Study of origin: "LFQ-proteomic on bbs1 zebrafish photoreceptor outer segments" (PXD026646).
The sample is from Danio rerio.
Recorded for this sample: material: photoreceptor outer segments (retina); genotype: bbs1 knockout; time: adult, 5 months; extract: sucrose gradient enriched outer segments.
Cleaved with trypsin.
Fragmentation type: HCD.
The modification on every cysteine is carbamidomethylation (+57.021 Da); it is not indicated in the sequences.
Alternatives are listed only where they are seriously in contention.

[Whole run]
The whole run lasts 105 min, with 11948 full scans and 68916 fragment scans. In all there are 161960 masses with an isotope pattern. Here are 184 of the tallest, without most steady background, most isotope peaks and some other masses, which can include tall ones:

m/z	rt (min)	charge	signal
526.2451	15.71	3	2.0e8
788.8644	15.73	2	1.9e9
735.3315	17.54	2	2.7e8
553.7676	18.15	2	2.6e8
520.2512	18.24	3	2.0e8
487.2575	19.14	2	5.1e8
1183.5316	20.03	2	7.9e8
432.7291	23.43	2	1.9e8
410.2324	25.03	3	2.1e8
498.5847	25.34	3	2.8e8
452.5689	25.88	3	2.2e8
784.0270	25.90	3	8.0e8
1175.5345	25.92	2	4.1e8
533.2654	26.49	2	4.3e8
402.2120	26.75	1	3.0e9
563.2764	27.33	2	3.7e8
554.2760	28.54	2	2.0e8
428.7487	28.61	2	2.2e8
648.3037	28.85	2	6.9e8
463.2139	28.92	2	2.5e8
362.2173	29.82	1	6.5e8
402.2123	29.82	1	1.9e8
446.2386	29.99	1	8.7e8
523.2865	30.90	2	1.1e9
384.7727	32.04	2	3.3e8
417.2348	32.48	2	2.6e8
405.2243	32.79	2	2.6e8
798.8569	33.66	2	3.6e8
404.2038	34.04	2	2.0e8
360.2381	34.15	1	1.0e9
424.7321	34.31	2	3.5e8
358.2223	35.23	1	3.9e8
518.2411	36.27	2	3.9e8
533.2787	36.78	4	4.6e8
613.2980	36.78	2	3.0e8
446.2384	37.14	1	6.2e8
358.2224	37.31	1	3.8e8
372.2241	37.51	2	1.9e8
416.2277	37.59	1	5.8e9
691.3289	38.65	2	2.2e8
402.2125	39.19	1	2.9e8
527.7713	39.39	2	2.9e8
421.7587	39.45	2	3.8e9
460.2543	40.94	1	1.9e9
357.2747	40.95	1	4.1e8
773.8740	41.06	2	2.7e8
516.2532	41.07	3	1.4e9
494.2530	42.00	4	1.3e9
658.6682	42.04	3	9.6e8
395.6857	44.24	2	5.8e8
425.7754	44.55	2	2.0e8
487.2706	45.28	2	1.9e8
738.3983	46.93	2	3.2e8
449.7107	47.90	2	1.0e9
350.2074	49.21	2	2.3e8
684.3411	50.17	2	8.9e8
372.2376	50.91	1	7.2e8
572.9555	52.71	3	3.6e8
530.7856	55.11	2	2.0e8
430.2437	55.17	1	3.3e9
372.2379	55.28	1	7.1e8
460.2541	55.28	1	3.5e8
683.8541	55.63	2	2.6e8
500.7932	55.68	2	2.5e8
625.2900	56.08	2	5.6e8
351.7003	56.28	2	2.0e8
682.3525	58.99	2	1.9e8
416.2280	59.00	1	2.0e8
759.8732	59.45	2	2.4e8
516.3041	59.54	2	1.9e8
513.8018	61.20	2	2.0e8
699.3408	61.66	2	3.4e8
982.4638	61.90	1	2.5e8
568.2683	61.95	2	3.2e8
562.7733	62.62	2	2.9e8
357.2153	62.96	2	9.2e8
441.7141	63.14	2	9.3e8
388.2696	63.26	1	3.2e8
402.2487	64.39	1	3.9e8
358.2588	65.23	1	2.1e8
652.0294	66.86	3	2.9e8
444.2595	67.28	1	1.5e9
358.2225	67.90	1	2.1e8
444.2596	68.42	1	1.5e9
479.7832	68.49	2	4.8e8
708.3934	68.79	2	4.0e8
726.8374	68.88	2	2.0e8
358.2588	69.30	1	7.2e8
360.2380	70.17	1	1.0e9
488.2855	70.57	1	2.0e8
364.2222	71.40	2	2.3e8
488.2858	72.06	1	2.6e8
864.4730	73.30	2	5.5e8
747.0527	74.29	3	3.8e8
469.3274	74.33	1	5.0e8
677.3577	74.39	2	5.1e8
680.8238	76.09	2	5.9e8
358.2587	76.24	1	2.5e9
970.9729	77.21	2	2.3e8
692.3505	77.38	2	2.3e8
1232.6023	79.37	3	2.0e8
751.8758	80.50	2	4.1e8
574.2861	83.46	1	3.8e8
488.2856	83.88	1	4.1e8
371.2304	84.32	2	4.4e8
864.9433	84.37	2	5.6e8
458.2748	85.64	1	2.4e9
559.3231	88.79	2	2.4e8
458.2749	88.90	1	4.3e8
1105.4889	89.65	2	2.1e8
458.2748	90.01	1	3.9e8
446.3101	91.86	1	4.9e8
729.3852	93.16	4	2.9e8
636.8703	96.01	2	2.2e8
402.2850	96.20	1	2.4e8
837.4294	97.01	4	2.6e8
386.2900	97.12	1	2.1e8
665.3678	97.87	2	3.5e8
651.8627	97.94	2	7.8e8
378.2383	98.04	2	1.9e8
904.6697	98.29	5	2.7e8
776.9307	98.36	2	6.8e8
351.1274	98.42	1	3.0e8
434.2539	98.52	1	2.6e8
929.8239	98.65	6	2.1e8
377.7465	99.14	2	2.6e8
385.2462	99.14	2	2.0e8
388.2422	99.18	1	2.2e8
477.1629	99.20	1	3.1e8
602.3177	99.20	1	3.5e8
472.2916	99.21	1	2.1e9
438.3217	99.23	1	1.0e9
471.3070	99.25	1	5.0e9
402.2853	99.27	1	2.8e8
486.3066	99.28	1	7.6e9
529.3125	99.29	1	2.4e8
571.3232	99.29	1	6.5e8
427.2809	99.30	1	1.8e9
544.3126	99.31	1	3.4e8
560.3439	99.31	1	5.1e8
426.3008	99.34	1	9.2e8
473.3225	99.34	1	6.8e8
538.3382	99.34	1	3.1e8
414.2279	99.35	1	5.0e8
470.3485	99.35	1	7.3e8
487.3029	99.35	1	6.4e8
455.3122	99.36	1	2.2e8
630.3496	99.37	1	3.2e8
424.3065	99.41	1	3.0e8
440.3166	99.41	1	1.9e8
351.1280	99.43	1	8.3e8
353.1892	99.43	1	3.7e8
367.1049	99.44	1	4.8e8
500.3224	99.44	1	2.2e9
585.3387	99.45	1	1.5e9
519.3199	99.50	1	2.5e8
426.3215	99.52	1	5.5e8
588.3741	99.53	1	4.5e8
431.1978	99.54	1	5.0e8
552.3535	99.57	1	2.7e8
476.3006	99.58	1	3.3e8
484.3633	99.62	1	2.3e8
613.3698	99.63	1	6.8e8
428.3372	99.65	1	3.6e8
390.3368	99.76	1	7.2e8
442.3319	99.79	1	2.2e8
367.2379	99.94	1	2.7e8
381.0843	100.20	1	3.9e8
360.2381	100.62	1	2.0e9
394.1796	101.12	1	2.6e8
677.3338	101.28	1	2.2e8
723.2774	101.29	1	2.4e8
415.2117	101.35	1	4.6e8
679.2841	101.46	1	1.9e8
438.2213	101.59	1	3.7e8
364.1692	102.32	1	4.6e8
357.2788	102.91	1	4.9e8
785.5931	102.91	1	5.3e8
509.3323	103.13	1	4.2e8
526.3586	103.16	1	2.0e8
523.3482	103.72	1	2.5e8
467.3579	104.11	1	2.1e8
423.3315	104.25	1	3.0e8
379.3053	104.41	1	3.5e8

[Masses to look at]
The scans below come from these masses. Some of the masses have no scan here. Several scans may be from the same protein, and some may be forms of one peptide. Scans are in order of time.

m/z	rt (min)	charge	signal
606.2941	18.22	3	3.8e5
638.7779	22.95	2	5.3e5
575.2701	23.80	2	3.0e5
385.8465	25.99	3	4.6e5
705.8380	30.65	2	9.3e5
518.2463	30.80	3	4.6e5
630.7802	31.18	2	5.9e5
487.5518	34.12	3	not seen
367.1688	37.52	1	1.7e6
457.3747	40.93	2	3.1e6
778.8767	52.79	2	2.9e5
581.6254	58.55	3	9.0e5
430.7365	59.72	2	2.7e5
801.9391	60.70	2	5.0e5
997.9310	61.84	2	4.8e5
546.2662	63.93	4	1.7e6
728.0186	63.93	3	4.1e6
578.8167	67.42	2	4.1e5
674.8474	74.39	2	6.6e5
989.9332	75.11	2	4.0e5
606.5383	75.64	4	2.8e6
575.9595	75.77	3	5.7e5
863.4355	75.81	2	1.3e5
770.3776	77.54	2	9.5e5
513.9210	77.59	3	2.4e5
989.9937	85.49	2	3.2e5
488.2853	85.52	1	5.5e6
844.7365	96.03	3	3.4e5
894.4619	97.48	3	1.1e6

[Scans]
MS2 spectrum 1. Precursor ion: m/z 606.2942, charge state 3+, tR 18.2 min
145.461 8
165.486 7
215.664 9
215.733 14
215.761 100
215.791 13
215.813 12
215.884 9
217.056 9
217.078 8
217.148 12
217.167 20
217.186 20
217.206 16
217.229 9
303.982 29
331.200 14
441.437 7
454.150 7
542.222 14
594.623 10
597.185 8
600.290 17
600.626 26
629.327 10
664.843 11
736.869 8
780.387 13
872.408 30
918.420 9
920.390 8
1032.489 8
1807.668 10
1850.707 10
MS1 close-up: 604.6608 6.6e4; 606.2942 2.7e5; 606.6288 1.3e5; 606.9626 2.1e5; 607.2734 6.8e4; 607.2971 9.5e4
Putative peptide: QESGSAGSIKPSGGQDPSK
Est. probability: 90%
Protein: Pcp4a (pcp4a, Q45NF8)
Annotation: 331.200 y3, 872.408 y9, 629.327 y13^2, 664.843 y14^2, 736.869 y16^2, 780.387 y17^2, 542.222 b6-H2O, 600.290 p-H2O^3, 600.626 p-NH3^3

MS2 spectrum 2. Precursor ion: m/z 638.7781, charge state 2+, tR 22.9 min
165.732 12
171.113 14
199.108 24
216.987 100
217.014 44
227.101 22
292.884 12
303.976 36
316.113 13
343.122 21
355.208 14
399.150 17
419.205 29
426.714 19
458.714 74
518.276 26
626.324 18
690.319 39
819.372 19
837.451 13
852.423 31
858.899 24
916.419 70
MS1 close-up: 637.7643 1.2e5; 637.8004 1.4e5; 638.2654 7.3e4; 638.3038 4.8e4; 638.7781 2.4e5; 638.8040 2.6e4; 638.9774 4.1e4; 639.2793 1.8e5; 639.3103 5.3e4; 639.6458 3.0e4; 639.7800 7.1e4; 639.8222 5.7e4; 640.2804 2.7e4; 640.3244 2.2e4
Putative peptide: ESGSPEGDVPM[Oxidation]R
Est. probability: 90%
Protein: Collapsin response mediator protein 5.2 (dpysl5b, Q52PJ8)
Annotation: 419.205 y3, 518.276 y4, 690.319 y6, 819.372 y7, 916.419 y8, 458.714 y8^2, 355.208 y3-CH4SO, 626.324 y6-CH4SO, 852.423 y8-CH4SO, 426.714 y8-CH4SO^2, 343.122 b4-H2O, 199.108 internal PE-CO, 227.101 internal PE, 399.150 internal PEGD

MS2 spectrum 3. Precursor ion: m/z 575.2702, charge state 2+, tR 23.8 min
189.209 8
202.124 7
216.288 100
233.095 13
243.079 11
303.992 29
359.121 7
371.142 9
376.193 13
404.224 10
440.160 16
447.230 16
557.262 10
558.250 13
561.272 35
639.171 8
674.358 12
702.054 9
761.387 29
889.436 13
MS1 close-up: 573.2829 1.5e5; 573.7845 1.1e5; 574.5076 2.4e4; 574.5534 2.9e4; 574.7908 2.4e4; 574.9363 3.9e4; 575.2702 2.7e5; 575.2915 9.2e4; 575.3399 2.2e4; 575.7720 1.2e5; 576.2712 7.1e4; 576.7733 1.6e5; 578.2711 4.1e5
Putative peptide: EMQSLNASGGR
Est. probability: 99%
Protein: Secretory carrier-associated membrane protein (scamp1, Q6P0B3)
Annotation: 376.193 y4, 447.230 y5, 561.272 y6, 674.358 y7, 761.387 y8, 243.079 b2-H2O, 233.095 a2

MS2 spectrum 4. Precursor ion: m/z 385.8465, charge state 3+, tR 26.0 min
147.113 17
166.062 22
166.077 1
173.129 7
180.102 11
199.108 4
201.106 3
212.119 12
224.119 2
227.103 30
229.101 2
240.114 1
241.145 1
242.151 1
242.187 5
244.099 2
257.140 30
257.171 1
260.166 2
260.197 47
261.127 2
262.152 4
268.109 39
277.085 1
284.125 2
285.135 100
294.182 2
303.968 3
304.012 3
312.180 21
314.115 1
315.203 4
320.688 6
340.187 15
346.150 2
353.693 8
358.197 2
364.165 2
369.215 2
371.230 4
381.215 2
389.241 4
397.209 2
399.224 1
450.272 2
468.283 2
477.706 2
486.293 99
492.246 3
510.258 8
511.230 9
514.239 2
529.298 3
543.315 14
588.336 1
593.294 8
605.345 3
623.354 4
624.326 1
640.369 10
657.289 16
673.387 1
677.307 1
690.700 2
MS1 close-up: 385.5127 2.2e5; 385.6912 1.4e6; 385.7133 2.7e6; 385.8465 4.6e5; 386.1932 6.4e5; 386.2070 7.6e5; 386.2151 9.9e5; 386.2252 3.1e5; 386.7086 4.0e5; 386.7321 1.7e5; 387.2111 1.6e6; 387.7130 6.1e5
Putative peptide: SLYNYHDSR at M+1
Est. probability: 35%
Protein: Septin-8-B (sept8b, A4FUM1), if the peptide is right
Annotation: 262.152 y2, 514.239 y4, 677.307 y5, 477.706 y7^2, 173.129 a2

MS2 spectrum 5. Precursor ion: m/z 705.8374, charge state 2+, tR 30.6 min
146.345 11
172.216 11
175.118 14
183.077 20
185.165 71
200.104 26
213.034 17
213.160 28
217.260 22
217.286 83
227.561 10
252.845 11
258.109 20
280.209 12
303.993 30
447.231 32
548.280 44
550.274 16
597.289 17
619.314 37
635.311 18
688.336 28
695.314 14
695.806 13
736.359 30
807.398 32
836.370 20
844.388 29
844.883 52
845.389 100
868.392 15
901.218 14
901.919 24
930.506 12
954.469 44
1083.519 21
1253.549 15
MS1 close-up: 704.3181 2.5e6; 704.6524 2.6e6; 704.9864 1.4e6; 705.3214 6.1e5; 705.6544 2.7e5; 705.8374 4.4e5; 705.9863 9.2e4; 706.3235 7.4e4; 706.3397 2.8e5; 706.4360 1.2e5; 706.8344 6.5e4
Putative peptide: AQQEFATGVM[Oxidation]ANK
Est. probability: 99%
Protein: Secretory carrier-associated membrane protein (scamp1, Q6P0B3)
Annotation: 635.311 y6, 736.359 y7, 807.398 y8, 954.469 y9, 1083.519 y10, 200.104 b2, 597.289 y11-H2O^2, 183.077 b2-NH3

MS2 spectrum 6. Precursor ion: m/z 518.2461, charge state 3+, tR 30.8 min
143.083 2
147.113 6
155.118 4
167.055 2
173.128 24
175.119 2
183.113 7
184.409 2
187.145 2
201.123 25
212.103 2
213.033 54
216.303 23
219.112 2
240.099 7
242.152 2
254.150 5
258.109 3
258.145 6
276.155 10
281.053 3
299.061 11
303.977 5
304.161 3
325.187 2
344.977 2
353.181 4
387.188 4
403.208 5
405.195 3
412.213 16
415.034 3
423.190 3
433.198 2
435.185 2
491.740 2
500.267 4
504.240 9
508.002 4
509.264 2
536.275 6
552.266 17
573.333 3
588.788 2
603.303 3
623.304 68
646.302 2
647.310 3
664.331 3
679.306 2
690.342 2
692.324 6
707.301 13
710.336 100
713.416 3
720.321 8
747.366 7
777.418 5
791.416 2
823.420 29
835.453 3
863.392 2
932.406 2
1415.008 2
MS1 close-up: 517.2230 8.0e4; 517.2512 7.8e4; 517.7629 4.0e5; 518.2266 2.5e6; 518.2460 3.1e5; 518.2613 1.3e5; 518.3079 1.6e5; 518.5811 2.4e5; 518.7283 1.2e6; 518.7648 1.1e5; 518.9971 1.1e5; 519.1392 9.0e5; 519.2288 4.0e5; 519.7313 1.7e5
Putative peptide: RYEEEVGSVAEER
Est. probability: 90%
Protein: Small ribosomal subunit protein mS26 (mrps26, Q6DH29)
Annotation: 175.119 y1, 304.161 y2, 433.198 y3, 504.240 y4, 603.303 y5, 690.342 y6, 747.366 y7, 707.301 b5, 863.392 b7, 423.190 b7-H2O^2, 932.406 b8-H2O, 679.306 a5

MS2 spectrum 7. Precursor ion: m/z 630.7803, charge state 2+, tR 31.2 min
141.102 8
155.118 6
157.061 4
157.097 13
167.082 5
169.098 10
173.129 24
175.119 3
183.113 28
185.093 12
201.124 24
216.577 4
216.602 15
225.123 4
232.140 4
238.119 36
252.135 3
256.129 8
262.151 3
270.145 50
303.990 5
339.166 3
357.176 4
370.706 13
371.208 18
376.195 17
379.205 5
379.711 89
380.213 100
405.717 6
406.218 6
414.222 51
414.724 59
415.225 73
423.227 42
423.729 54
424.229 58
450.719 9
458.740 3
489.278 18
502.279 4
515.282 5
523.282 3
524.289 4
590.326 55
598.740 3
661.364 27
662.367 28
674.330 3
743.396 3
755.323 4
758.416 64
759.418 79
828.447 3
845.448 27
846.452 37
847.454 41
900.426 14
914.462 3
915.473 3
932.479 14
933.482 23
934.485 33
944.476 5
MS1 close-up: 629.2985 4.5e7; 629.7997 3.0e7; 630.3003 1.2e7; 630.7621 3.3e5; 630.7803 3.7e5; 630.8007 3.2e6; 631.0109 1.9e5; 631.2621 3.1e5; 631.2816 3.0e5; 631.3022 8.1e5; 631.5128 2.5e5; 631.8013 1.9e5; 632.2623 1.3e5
Relative to scan 2, this peptide measures about 16.00 Da lighter. Shifted by that mass, divided by the ion's charge: that scan's y4 to 502.279, y6 to 674.330, y8 to 900.426, y8^2 to 450.719.
Putative peptide: ESGSPEGDVPMR
Est. probability: 90%
Protein: Collapsin response mediator protein 5.2 (dpysl5b, Q52PJ8)
Annotation: 175.119 y1, 502.279 y4, 674.330 y6, 900.426 y8, 450.719 y8^2

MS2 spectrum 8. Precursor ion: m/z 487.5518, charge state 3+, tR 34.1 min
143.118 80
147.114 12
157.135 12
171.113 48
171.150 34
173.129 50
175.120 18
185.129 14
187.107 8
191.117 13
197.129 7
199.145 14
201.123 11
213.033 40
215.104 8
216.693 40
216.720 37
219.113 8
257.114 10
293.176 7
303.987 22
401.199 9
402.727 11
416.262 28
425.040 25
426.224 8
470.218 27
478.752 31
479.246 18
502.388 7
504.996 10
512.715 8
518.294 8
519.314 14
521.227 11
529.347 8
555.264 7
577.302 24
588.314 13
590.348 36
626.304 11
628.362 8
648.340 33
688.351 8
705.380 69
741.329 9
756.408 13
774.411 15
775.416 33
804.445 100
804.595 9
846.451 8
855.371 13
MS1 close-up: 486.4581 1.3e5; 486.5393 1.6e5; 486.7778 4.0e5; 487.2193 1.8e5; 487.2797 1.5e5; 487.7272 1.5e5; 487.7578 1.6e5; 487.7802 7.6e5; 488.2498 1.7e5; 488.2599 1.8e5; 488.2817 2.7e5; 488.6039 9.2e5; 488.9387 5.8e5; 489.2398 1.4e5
Putative peptide: SLM[Oxidation]AWNDAENHR at M+1
Est. probability: 90%
Protein: Small ribosomal subunit protein mS26 (mrps26, Q6DH29)
Annotation: 175.120 y1, 426.224 y3, 555.264 y4, 626.304 y5, 741.329 y6, 855.371 y7, 521.227 y8^2, 201.123 b2, 512.715 y8-NH3^2, 173.129 a2

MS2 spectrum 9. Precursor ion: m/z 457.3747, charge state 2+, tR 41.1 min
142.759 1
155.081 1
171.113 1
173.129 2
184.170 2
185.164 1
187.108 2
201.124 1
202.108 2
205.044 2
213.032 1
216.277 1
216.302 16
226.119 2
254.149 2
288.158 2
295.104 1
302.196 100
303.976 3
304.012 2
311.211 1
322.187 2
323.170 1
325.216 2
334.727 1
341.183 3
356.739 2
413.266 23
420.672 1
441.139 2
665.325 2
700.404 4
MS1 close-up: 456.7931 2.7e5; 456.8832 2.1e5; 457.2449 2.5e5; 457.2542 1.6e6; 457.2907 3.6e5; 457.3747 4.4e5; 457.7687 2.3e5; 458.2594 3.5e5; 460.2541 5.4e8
Putative peptide: unidentified

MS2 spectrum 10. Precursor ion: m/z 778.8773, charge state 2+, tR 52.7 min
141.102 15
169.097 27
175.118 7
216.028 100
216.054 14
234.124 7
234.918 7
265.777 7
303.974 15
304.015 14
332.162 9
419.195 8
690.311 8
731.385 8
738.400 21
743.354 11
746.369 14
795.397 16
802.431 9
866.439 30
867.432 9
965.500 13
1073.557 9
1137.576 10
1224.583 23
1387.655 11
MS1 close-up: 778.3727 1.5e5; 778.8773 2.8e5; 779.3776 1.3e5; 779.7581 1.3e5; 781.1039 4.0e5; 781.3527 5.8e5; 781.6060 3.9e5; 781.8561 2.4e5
Putative peptide: APYSGDVASVM[Oxidation]SSIR at M+1
Est. probability: 99%
Protein: Collapsin response mediator protein 5.2 (dpysl5b, Q52PJ8)
Annotation: 175.118 y1, 795.397 y7, 866.439 y8, 965.500 y9, 1137.576 y11, 1224.583 y12, 1387.655 y13, 169.097 b2, 332.162 b3, 419.195 b4, 690.311 b7, 1073.557 y11-CH4SO, 141.102 a2

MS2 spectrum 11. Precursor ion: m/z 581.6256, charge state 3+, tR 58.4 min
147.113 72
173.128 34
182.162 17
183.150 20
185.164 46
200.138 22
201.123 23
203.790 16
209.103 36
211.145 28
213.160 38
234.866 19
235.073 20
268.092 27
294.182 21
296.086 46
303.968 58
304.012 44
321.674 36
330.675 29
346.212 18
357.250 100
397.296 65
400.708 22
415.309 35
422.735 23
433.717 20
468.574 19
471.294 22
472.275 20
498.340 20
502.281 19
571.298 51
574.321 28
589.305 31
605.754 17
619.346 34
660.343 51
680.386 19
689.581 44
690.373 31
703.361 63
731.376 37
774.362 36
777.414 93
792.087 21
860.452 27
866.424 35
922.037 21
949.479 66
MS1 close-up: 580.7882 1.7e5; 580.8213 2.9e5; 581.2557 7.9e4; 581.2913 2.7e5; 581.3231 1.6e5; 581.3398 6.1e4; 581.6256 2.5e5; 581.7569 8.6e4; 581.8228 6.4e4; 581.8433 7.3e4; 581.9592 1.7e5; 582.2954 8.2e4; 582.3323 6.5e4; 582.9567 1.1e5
Putative peptide: HAPPVSAASM[Oxidation]SAFDPLK at M+1
Est. probability: 99%
Protein: Protein TFG (tfg, Q6P0G5)
Annotation: 147.113 y1, 357.250 y3, 472.275 y4, 619.346 y5, 690.373 y6, 777.414 y7, 209.103 b2, 502.281 b5, 589.305 b6, 660.343 b7, 330.675 b7^2, 731.376 b8, 860.452 y8-CH4SO, 571.298 b6-H2O, 321.674 b7-H2O^2, 400.708 b9-H2O^2, 294.182 internal PPV

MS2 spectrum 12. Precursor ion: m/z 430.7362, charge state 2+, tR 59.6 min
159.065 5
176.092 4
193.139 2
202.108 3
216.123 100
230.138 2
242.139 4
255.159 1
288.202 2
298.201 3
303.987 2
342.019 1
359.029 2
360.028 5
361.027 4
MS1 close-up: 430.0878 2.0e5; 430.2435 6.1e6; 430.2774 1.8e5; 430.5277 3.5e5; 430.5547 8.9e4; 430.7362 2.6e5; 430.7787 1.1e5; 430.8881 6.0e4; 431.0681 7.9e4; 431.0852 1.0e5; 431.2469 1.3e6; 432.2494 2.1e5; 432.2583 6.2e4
Putative peptide: VNMLDLR
Est. probability: 60%
Protein: Septin-8-B (sept8b, A4FUM1), if the peptide is right
Annotation: 288.202 y2

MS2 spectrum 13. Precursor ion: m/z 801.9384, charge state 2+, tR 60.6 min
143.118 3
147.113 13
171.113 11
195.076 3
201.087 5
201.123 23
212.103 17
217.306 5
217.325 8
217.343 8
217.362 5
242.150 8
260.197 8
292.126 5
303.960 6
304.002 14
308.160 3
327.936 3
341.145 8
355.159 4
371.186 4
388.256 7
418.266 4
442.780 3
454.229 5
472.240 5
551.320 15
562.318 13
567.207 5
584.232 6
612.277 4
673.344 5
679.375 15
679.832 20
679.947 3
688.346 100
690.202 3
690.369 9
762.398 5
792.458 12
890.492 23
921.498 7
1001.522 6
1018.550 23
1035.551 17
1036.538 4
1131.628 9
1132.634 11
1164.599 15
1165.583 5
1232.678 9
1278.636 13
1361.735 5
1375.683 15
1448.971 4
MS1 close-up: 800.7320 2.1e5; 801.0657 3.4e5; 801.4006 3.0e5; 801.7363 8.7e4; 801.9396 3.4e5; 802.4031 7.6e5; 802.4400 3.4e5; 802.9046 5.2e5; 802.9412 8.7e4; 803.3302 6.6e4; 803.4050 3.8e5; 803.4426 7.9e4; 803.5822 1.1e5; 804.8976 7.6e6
Putative peptide: VAAETLQSLQGSTGLK
Est. probability: 99%
Protein: Septin-8-B (sept8b, A4FUM1)
Annotation: 147.113 y1, 260.197 y2, 418.266 y4, 562.318 y6, 690.369 y7, 890.492 y9, 1018.550 y10, 1131.628 y11, 1232.678 y12, 1361.735 y13, 171.113 b2, 242.150 b3, 371.186 b4, 472.240 b5, 673.344 y7-NH3, 1001.522 y10-NH3, 454.229 b5-H2O, 143.118 a2, 1132.634 y11 iso1

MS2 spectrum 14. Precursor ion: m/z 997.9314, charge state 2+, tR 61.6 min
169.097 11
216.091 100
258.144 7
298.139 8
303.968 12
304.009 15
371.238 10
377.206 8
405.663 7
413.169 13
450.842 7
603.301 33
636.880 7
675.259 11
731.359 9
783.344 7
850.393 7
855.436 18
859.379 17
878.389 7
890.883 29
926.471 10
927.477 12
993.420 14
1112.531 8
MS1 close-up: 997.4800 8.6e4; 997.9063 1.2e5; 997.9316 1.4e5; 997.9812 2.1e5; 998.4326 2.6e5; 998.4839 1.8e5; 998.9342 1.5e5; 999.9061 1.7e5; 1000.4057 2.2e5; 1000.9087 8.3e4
Putative peptide: DVPAEDFDIDM[Oxidation]GAPETEK
Est. probability: 90%
Protein: Pcp4a (pcp4a, Q45NF8)
Annotation: 377.206 y3, 603.301 y5, 731.359 y7, 878.389 y8, 993.420 y9, 890.883 y16^2, 258.144 y2-H2O, 298.139 internal PAE, 413.169 internal PAED, 675.259 internal PAEDFD

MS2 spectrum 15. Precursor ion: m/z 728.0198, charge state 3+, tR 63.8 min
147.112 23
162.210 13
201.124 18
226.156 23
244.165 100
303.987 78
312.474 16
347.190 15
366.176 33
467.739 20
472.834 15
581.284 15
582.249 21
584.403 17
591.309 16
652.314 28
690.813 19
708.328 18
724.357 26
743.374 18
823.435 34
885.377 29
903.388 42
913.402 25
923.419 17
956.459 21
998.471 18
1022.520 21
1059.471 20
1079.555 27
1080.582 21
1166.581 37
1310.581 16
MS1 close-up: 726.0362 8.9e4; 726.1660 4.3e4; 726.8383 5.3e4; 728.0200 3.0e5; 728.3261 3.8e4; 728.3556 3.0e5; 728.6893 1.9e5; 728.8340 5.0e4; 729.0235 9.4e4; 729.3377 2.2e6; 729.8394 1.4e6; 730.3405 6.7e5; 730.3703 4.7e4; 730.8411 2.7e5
Putative peptide: DLHESSFSLSGAQVDDHIPK
Est. probability: 99%
Protein: Collapsin response mediator protein 5.2 (dpysl5b, Q52PJ8)
Annotation: 147.112 y1, 244.165 y2, 724.357 y6, 823.435 y7, 1022.520 y9, 1079.555 y10, 1166.581 y11, 366.176 b3, 582.249 b5, 903.388 b8, 913.402 b17^2, 226.156 y2-H2O, 467.739 y8-NH3^2, 885.377 b8-H2O, 998.471 b9-H2O, 201.124 a2

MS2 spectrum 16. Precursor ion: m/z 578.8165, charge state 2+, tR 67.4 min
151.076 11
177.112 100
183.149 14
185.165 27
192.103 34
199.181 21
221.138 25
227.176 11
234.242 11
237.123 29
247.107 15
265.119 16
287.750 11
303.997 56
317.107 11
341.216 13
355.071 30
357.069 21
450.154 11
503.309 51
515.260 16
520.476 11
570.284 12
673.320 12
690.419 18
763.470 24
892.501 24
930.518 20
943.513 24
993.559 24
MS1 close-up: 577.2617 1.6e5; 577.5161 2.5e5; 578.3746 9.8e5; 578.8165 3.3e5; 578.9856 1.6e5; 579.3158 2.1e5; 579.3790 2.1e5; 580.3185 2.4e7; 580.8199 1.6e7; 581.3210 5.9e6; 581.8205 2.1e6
Putative peptide: YTEYNLILK
Est. probability: 90%
Protein: Small ribosomal subunit protein mS26 (mrps26, Q6DH29)
Annotation: 763.470 y6, 892.501 y7, 993.559 y8, 265.119 b2, 247.107 b2-H2O, 237.123 a2

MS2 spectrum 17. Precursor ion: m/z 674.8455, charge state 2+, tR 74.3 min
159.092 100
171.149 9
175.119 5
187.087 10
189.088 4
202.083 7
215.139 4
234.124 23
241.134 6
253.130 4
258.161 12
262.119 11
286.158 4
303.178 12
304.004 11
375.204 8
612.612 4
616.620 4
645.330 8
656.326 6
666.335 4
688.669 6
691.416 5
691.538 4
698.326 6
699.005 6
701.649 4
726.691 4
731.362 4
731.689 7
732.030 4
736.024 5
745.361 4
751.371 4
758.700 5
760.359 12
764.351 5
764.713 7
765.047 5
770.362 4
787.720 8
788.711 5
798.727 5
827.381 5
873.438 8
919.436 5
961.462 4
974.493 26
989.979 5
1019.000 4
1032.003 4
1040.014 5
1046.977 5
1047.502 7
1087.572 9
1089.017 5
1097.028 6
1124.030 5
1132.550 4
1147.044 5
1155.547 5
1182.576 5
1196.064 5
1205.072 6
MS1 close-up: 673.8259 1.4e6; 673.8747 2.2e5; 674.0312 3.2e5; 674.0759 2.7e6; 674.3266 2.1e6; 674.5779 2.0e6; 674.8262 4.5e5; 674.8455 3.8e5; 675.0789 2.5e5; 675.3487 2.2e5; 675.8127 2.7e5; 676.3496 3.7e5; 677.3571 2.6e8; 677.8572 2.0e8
Putative peptide: NFITLDNLDQR
Est. probability: 99%
Protein: Small ribosomal subunit protein mS26 (mrps26, Q6DH29)
Annotation: 175.119 y1, 303.178 y2, 645.330 y5, 760.359 y6, 873.438 y7, 974.493 y8, 1087.572 y9, 262.119 b2, 375.204 b3, 234.124 a2, 666.335 p-NH3^2

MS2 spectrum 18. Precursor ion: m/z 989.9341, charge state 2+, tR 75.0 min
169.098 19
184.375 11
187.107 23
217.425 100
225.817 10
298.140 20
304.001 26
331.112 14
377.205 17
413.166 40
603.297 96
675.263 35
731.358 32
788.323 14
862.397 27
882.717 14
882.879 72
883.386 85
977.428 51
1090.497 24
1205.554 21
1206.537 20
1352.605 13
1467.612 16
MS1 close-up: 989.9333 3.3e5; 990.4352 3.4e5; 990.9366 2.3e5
Against scan 14, the neutral mass is about 15.99 Da lighter. The peaks in common include that scan's y3, y5 and y7. Moved by the same mass, divided by the ion's charge: that scan's y8 to 862.397, y9 to 977.428, y16^2 to 882.879.
Putative peptide: DVPAEDFDIDMGAPETEK
Est. probability: 99%
Protein: Pcp4a (pcp4a, Q45NF8)
Annotation: 377.205 y3, 603.297 y5, 731.358 y7, 862.397 y8, 977.428 y9, 1090.497 y10, 1205.554 y11, 1352.605 y12, 1467.612 y13, 882.879 y16^2, 187.107 a2, 169.098 internal PA, 298.140 internal PAE, 413.166 internal PAED, 675.263 internal PAEDFD, 883.386 y16^2 iso1

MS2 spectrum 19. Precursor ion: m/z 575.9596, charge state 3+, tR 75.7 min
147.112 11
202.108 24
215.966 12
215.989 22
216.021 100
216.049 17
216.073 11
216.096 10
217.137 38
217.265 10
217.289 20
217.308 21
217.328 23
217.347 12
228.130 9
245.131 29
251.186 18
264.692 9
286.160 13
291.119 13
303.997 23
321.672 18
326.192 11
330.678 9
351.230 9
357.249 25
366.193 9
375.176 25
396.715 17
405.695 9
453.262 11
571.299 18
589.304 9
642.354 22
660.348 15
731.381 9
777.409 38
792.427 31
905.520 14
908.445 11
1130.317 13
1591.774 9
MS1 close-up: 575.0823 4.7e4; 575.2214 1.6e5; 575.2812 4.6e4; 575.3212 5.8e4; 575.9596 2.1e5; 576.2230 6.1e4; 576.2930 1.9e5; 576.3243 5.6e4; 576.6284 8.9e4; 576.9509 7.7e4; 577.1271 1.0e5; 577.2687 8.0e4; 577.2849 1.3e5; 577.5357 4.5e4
Putative peptide: HAPPVSAASMSAFDPLK
Est. probability: 99%
Protein: Protein TFG (tfg, Q6P0G5)
Annotation: 147.112 y1, 357.249 y3, 777.409 y7, 908.445 y8, 202.108 b4^2, 589.304 b6, 660.348 b7, 330.678 b7^2, 731.381 b8, 366.193 b8^2, 228.130 y4-NH3^2, 571.299 b6-H2O, 321.672 b7-H2O^2

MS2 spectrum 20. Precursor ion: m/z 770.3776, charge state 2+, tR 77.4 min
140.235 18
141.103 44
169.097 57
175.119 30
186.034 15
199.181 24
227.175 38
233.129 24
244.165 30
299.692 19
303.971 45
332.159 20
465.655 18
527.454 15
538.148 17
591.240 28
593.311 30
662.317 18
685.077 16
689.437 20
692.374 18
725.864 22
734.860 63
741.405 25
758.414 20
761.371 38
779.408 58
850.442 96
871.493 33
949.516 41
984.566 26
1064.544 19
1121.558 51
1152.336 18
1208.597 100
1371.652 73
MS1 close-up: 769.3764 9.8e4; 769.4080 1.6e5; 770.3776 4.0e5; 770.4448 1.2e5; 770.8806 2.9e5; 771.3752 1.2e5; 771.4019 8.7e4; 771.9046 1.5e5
Putative peptide: APYSGDVASVMSSIR
Est. probability: 99%
Protein: Collapsin response mediator protein 5.2 (dpysl5b, Q52PJ8)
Annotation: 175.119 y1, 593.311 y5, 692.374 y6, 779.408 y7, 850.442 y8, 949.516 y9, 1064.544 y10, 1121.558 y11, 1208.597 y12, 1371.652 y13, 734.860 y14^2, 169.097 b2, 332.159 b3, 591.240 b6, 725.864 y14-H2O^2, 141.103 a2, 761.371 p-H2O^2

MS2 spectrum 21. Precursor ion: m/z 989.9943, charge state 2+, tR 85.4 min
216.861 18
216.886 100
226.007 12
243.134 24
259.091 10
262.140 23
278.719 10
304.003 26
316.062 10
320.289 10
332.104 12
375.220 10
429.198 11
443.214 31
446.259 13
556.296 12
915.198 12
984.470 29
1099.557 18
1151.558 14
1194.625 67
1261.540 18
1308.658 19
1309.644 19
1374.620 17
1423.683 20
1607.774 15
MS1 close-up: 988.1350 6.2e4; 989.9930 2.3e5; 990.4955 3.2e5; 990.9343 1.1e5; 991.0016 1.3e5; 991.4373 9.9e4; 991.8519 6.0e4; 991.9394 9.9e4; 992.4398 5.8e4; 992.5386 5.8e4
Putative peptide: IEEALDNPINYNFAIDK
Est. probability: 99%
Protein: Small ribosomal subunit protein mS26 (mrps26, Q6DH29)
Annotation: 262.140 y2, 375.220 y3, 446.259 y4, 984.470 y8, 1194.625 y10, 1308.658 y11, 1423.683 y12, 243.134 b2, 443.214 b4, 556.296 b5, 259.091 internal EE, 429.198 internal EALD

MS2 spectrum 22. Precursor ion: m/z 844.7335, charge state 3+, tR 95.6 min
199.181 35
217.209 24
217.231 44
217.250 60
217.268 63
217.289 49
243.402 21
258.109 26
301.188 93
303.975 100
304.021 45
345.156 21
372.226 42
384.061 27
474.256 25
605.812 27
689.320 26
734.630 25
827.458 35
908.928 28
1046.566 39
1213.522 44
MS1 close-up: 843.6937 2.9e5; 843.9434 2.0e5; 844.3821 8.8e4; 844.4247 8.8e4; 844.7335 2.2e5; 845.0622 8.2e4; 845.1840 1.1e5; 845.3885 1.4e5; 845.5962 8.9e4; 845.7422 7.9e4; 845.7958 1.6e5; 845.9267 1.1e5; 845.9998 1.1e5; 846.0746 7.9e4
Putative peptide: not identified

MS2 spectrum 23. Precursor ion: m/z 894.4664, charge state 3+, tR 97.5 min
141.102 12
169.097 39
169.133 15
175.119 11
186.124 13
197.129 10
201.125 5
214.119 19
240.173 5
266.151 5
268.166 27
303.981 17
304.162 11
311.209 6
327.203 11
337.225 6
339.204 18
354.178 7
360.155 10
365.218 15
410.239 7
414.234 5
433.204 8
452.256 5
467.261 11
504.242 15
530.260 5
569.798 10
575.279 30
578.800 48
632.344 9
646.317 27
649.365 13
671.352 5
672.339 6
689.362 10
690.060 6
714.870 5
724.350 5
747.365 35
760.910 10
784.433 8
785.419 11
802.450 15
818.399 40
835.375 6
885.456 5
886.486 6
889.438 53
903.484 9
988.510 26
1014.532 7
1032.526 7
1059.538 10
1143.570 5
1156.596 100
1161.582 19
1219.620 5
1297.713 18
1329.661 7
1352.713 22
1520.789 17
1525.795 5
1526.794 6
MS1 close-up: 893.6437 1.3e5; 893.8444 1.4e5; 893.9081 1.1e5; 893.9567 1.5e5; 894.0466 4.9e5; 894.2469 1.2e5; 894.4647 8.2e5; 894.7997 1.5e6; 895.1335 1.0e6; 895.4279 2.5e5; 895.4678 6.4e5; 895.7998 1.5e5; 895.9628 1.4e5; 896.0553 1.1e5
Putative peptide: NVISAFGLTEEPAPVPAVAATAAAEER
Est. probability: 99%
Protein: Protein TFG (tfg, Q6P0G5)
Annotation: 175.119 y1, 304.162 y2, 433.204 y3, 504.242 y4, 575.279 y5, 646.317 y6, 747.365 y7, 818.399 y8, 889.438 y9, 988.510 y10, 1059.538 y11, 1156.596 y12, 578.800 y12^2, 1352.713 y14, 1520.789 y16, 760.910 y16^2, 214.119 b2, 327.203 b3, 414.234 b4, 632.344 b6, 689.362 b7, 802.450 b8, 903.484 b9, 1032.526 b10, 1161.582 b11, 1329.661 b13, 1525.795 b15, 569.798 y12-H2O^2, 467.261 b5-H2O, 671.352 b7-H2O, 672.339 b7-NH3, 784.433 b8-H2O, 785.419 b8-NH3, 1014.532 b10-H2O, 1143.570 b11-H2O, 186.124 a2, 141.102 internal PA-CO, 169.097 internal PA, 169.133 internal PV-CO, 197.129 internal PV, 201.125 internal IS, 266.151 internal PAP, 268.166 internal APV, 339.204 internal PAVA, 365.218 internal PAPV, 410.239 internal PAVAA, 1526.794 b15 iso1

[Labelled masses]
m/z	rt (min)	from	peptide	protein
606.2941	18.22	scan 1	QESGSAGSIKPSGGQDPSK	pcp4a
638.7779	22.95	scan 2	ESGSPEGDVPM[Oxidation]R	dpysl5b
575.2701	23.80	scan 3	EMQSLNASGGR	scamp1
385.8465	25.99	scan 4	SLYNYHDSR at M+1 (only a guess)	sept8b, if the peptide is right
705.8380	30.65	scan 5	AQQEFATGVM[Oxidation]ANK	scamp1
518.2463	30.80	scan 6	RYEEEVGSVAEER	mrps26
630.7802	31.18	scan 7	ESGSPEGDVPMR	dpysl5b
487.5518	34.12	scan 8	SLM[Oxidation]AWNDAENHR at M+1	mrps26
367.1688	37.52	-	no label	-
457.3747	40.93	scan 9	no label	-
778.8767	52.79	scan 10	APYSGDVASVM[Oxidation]SSIR at M+1	dpysl5b
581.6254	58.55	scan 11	HAPPVSAASM[Oxidation]SAFDPLK at M+1	tfg
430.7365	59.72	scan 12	VNMLDLR (uncertain)	sept8b, if the peptide is right
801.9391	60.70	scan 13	VAAETLQSLQGSTGLK	sept8b
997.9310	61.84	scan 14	DVPAEDFDIDM[Oxidation]GAPETEK	pcp4a
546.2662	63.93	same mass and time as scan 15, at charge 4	DLHESSFSLSGAQVDDHIPK	dpysl5b
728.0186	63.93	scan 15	DLHESSFSLSGAQVDDHIPK	dpysl5b
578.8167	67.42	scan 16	YTEYNLILK	mrps26
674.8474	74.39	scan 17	NFITLDNLDQR	mrps26
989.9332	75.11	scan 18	DVPAEDFDIDMGAPETEK	pcp4a
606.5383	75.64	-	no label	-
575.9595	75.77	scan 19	HAPPVSAASMSAFDPLK	tfg
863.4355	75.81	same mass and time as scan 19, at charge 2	HAPPVSAASMSAFDPLK	tfg
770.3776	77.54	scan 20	APYSGDVASVMSSIR	dpysl5b
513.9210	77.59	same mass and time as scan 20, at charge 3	APYSGDVASVMSSIR	dpysl5b
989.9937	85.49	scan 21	IEEALDNPINYNFAIDK	mrps26
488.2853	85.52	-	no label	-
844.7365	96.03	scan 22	no label	-
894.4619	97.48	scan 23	NVISAFGLTEEPAPVPAVAATAAAEER	tfg

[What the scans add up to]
- Scans 1, 14 and 18: 2 peptides of Pcp4a (pcp4a, Q45NF8). These scans cover residues 5-23 and 25-42 of its 63 residues.
- Scans 2, 7, 10, 15 and 20: 3 peptides of Collapsin response mediator protein 5.2 (dpysl5b, Q52PJ8). These scans cover residues 491-505, 507-518 and 531-550 of its 568 residues.
- Scans 3 and 5: 2 peptides of Secretory carrier-associated membrane protein (scamp1, Q6P0B3). These scans cover residues 111-121 and 304-316 of its 338 residues.
- Scans 6, 8, 16, 17 and 21: 5 peptides of Small ribosomal subunit protein mS26 (mrps26, Q6DH29). These scans cover residues 63-71, 85-97, 107-118 and 169-196 of its 207 residues.
- Scans 11, 19 and 23: 2 peptides of Protein TFG (tfg, Q6P0G5). These scans cover residues 151-167 and 175-201 of its 396 residues.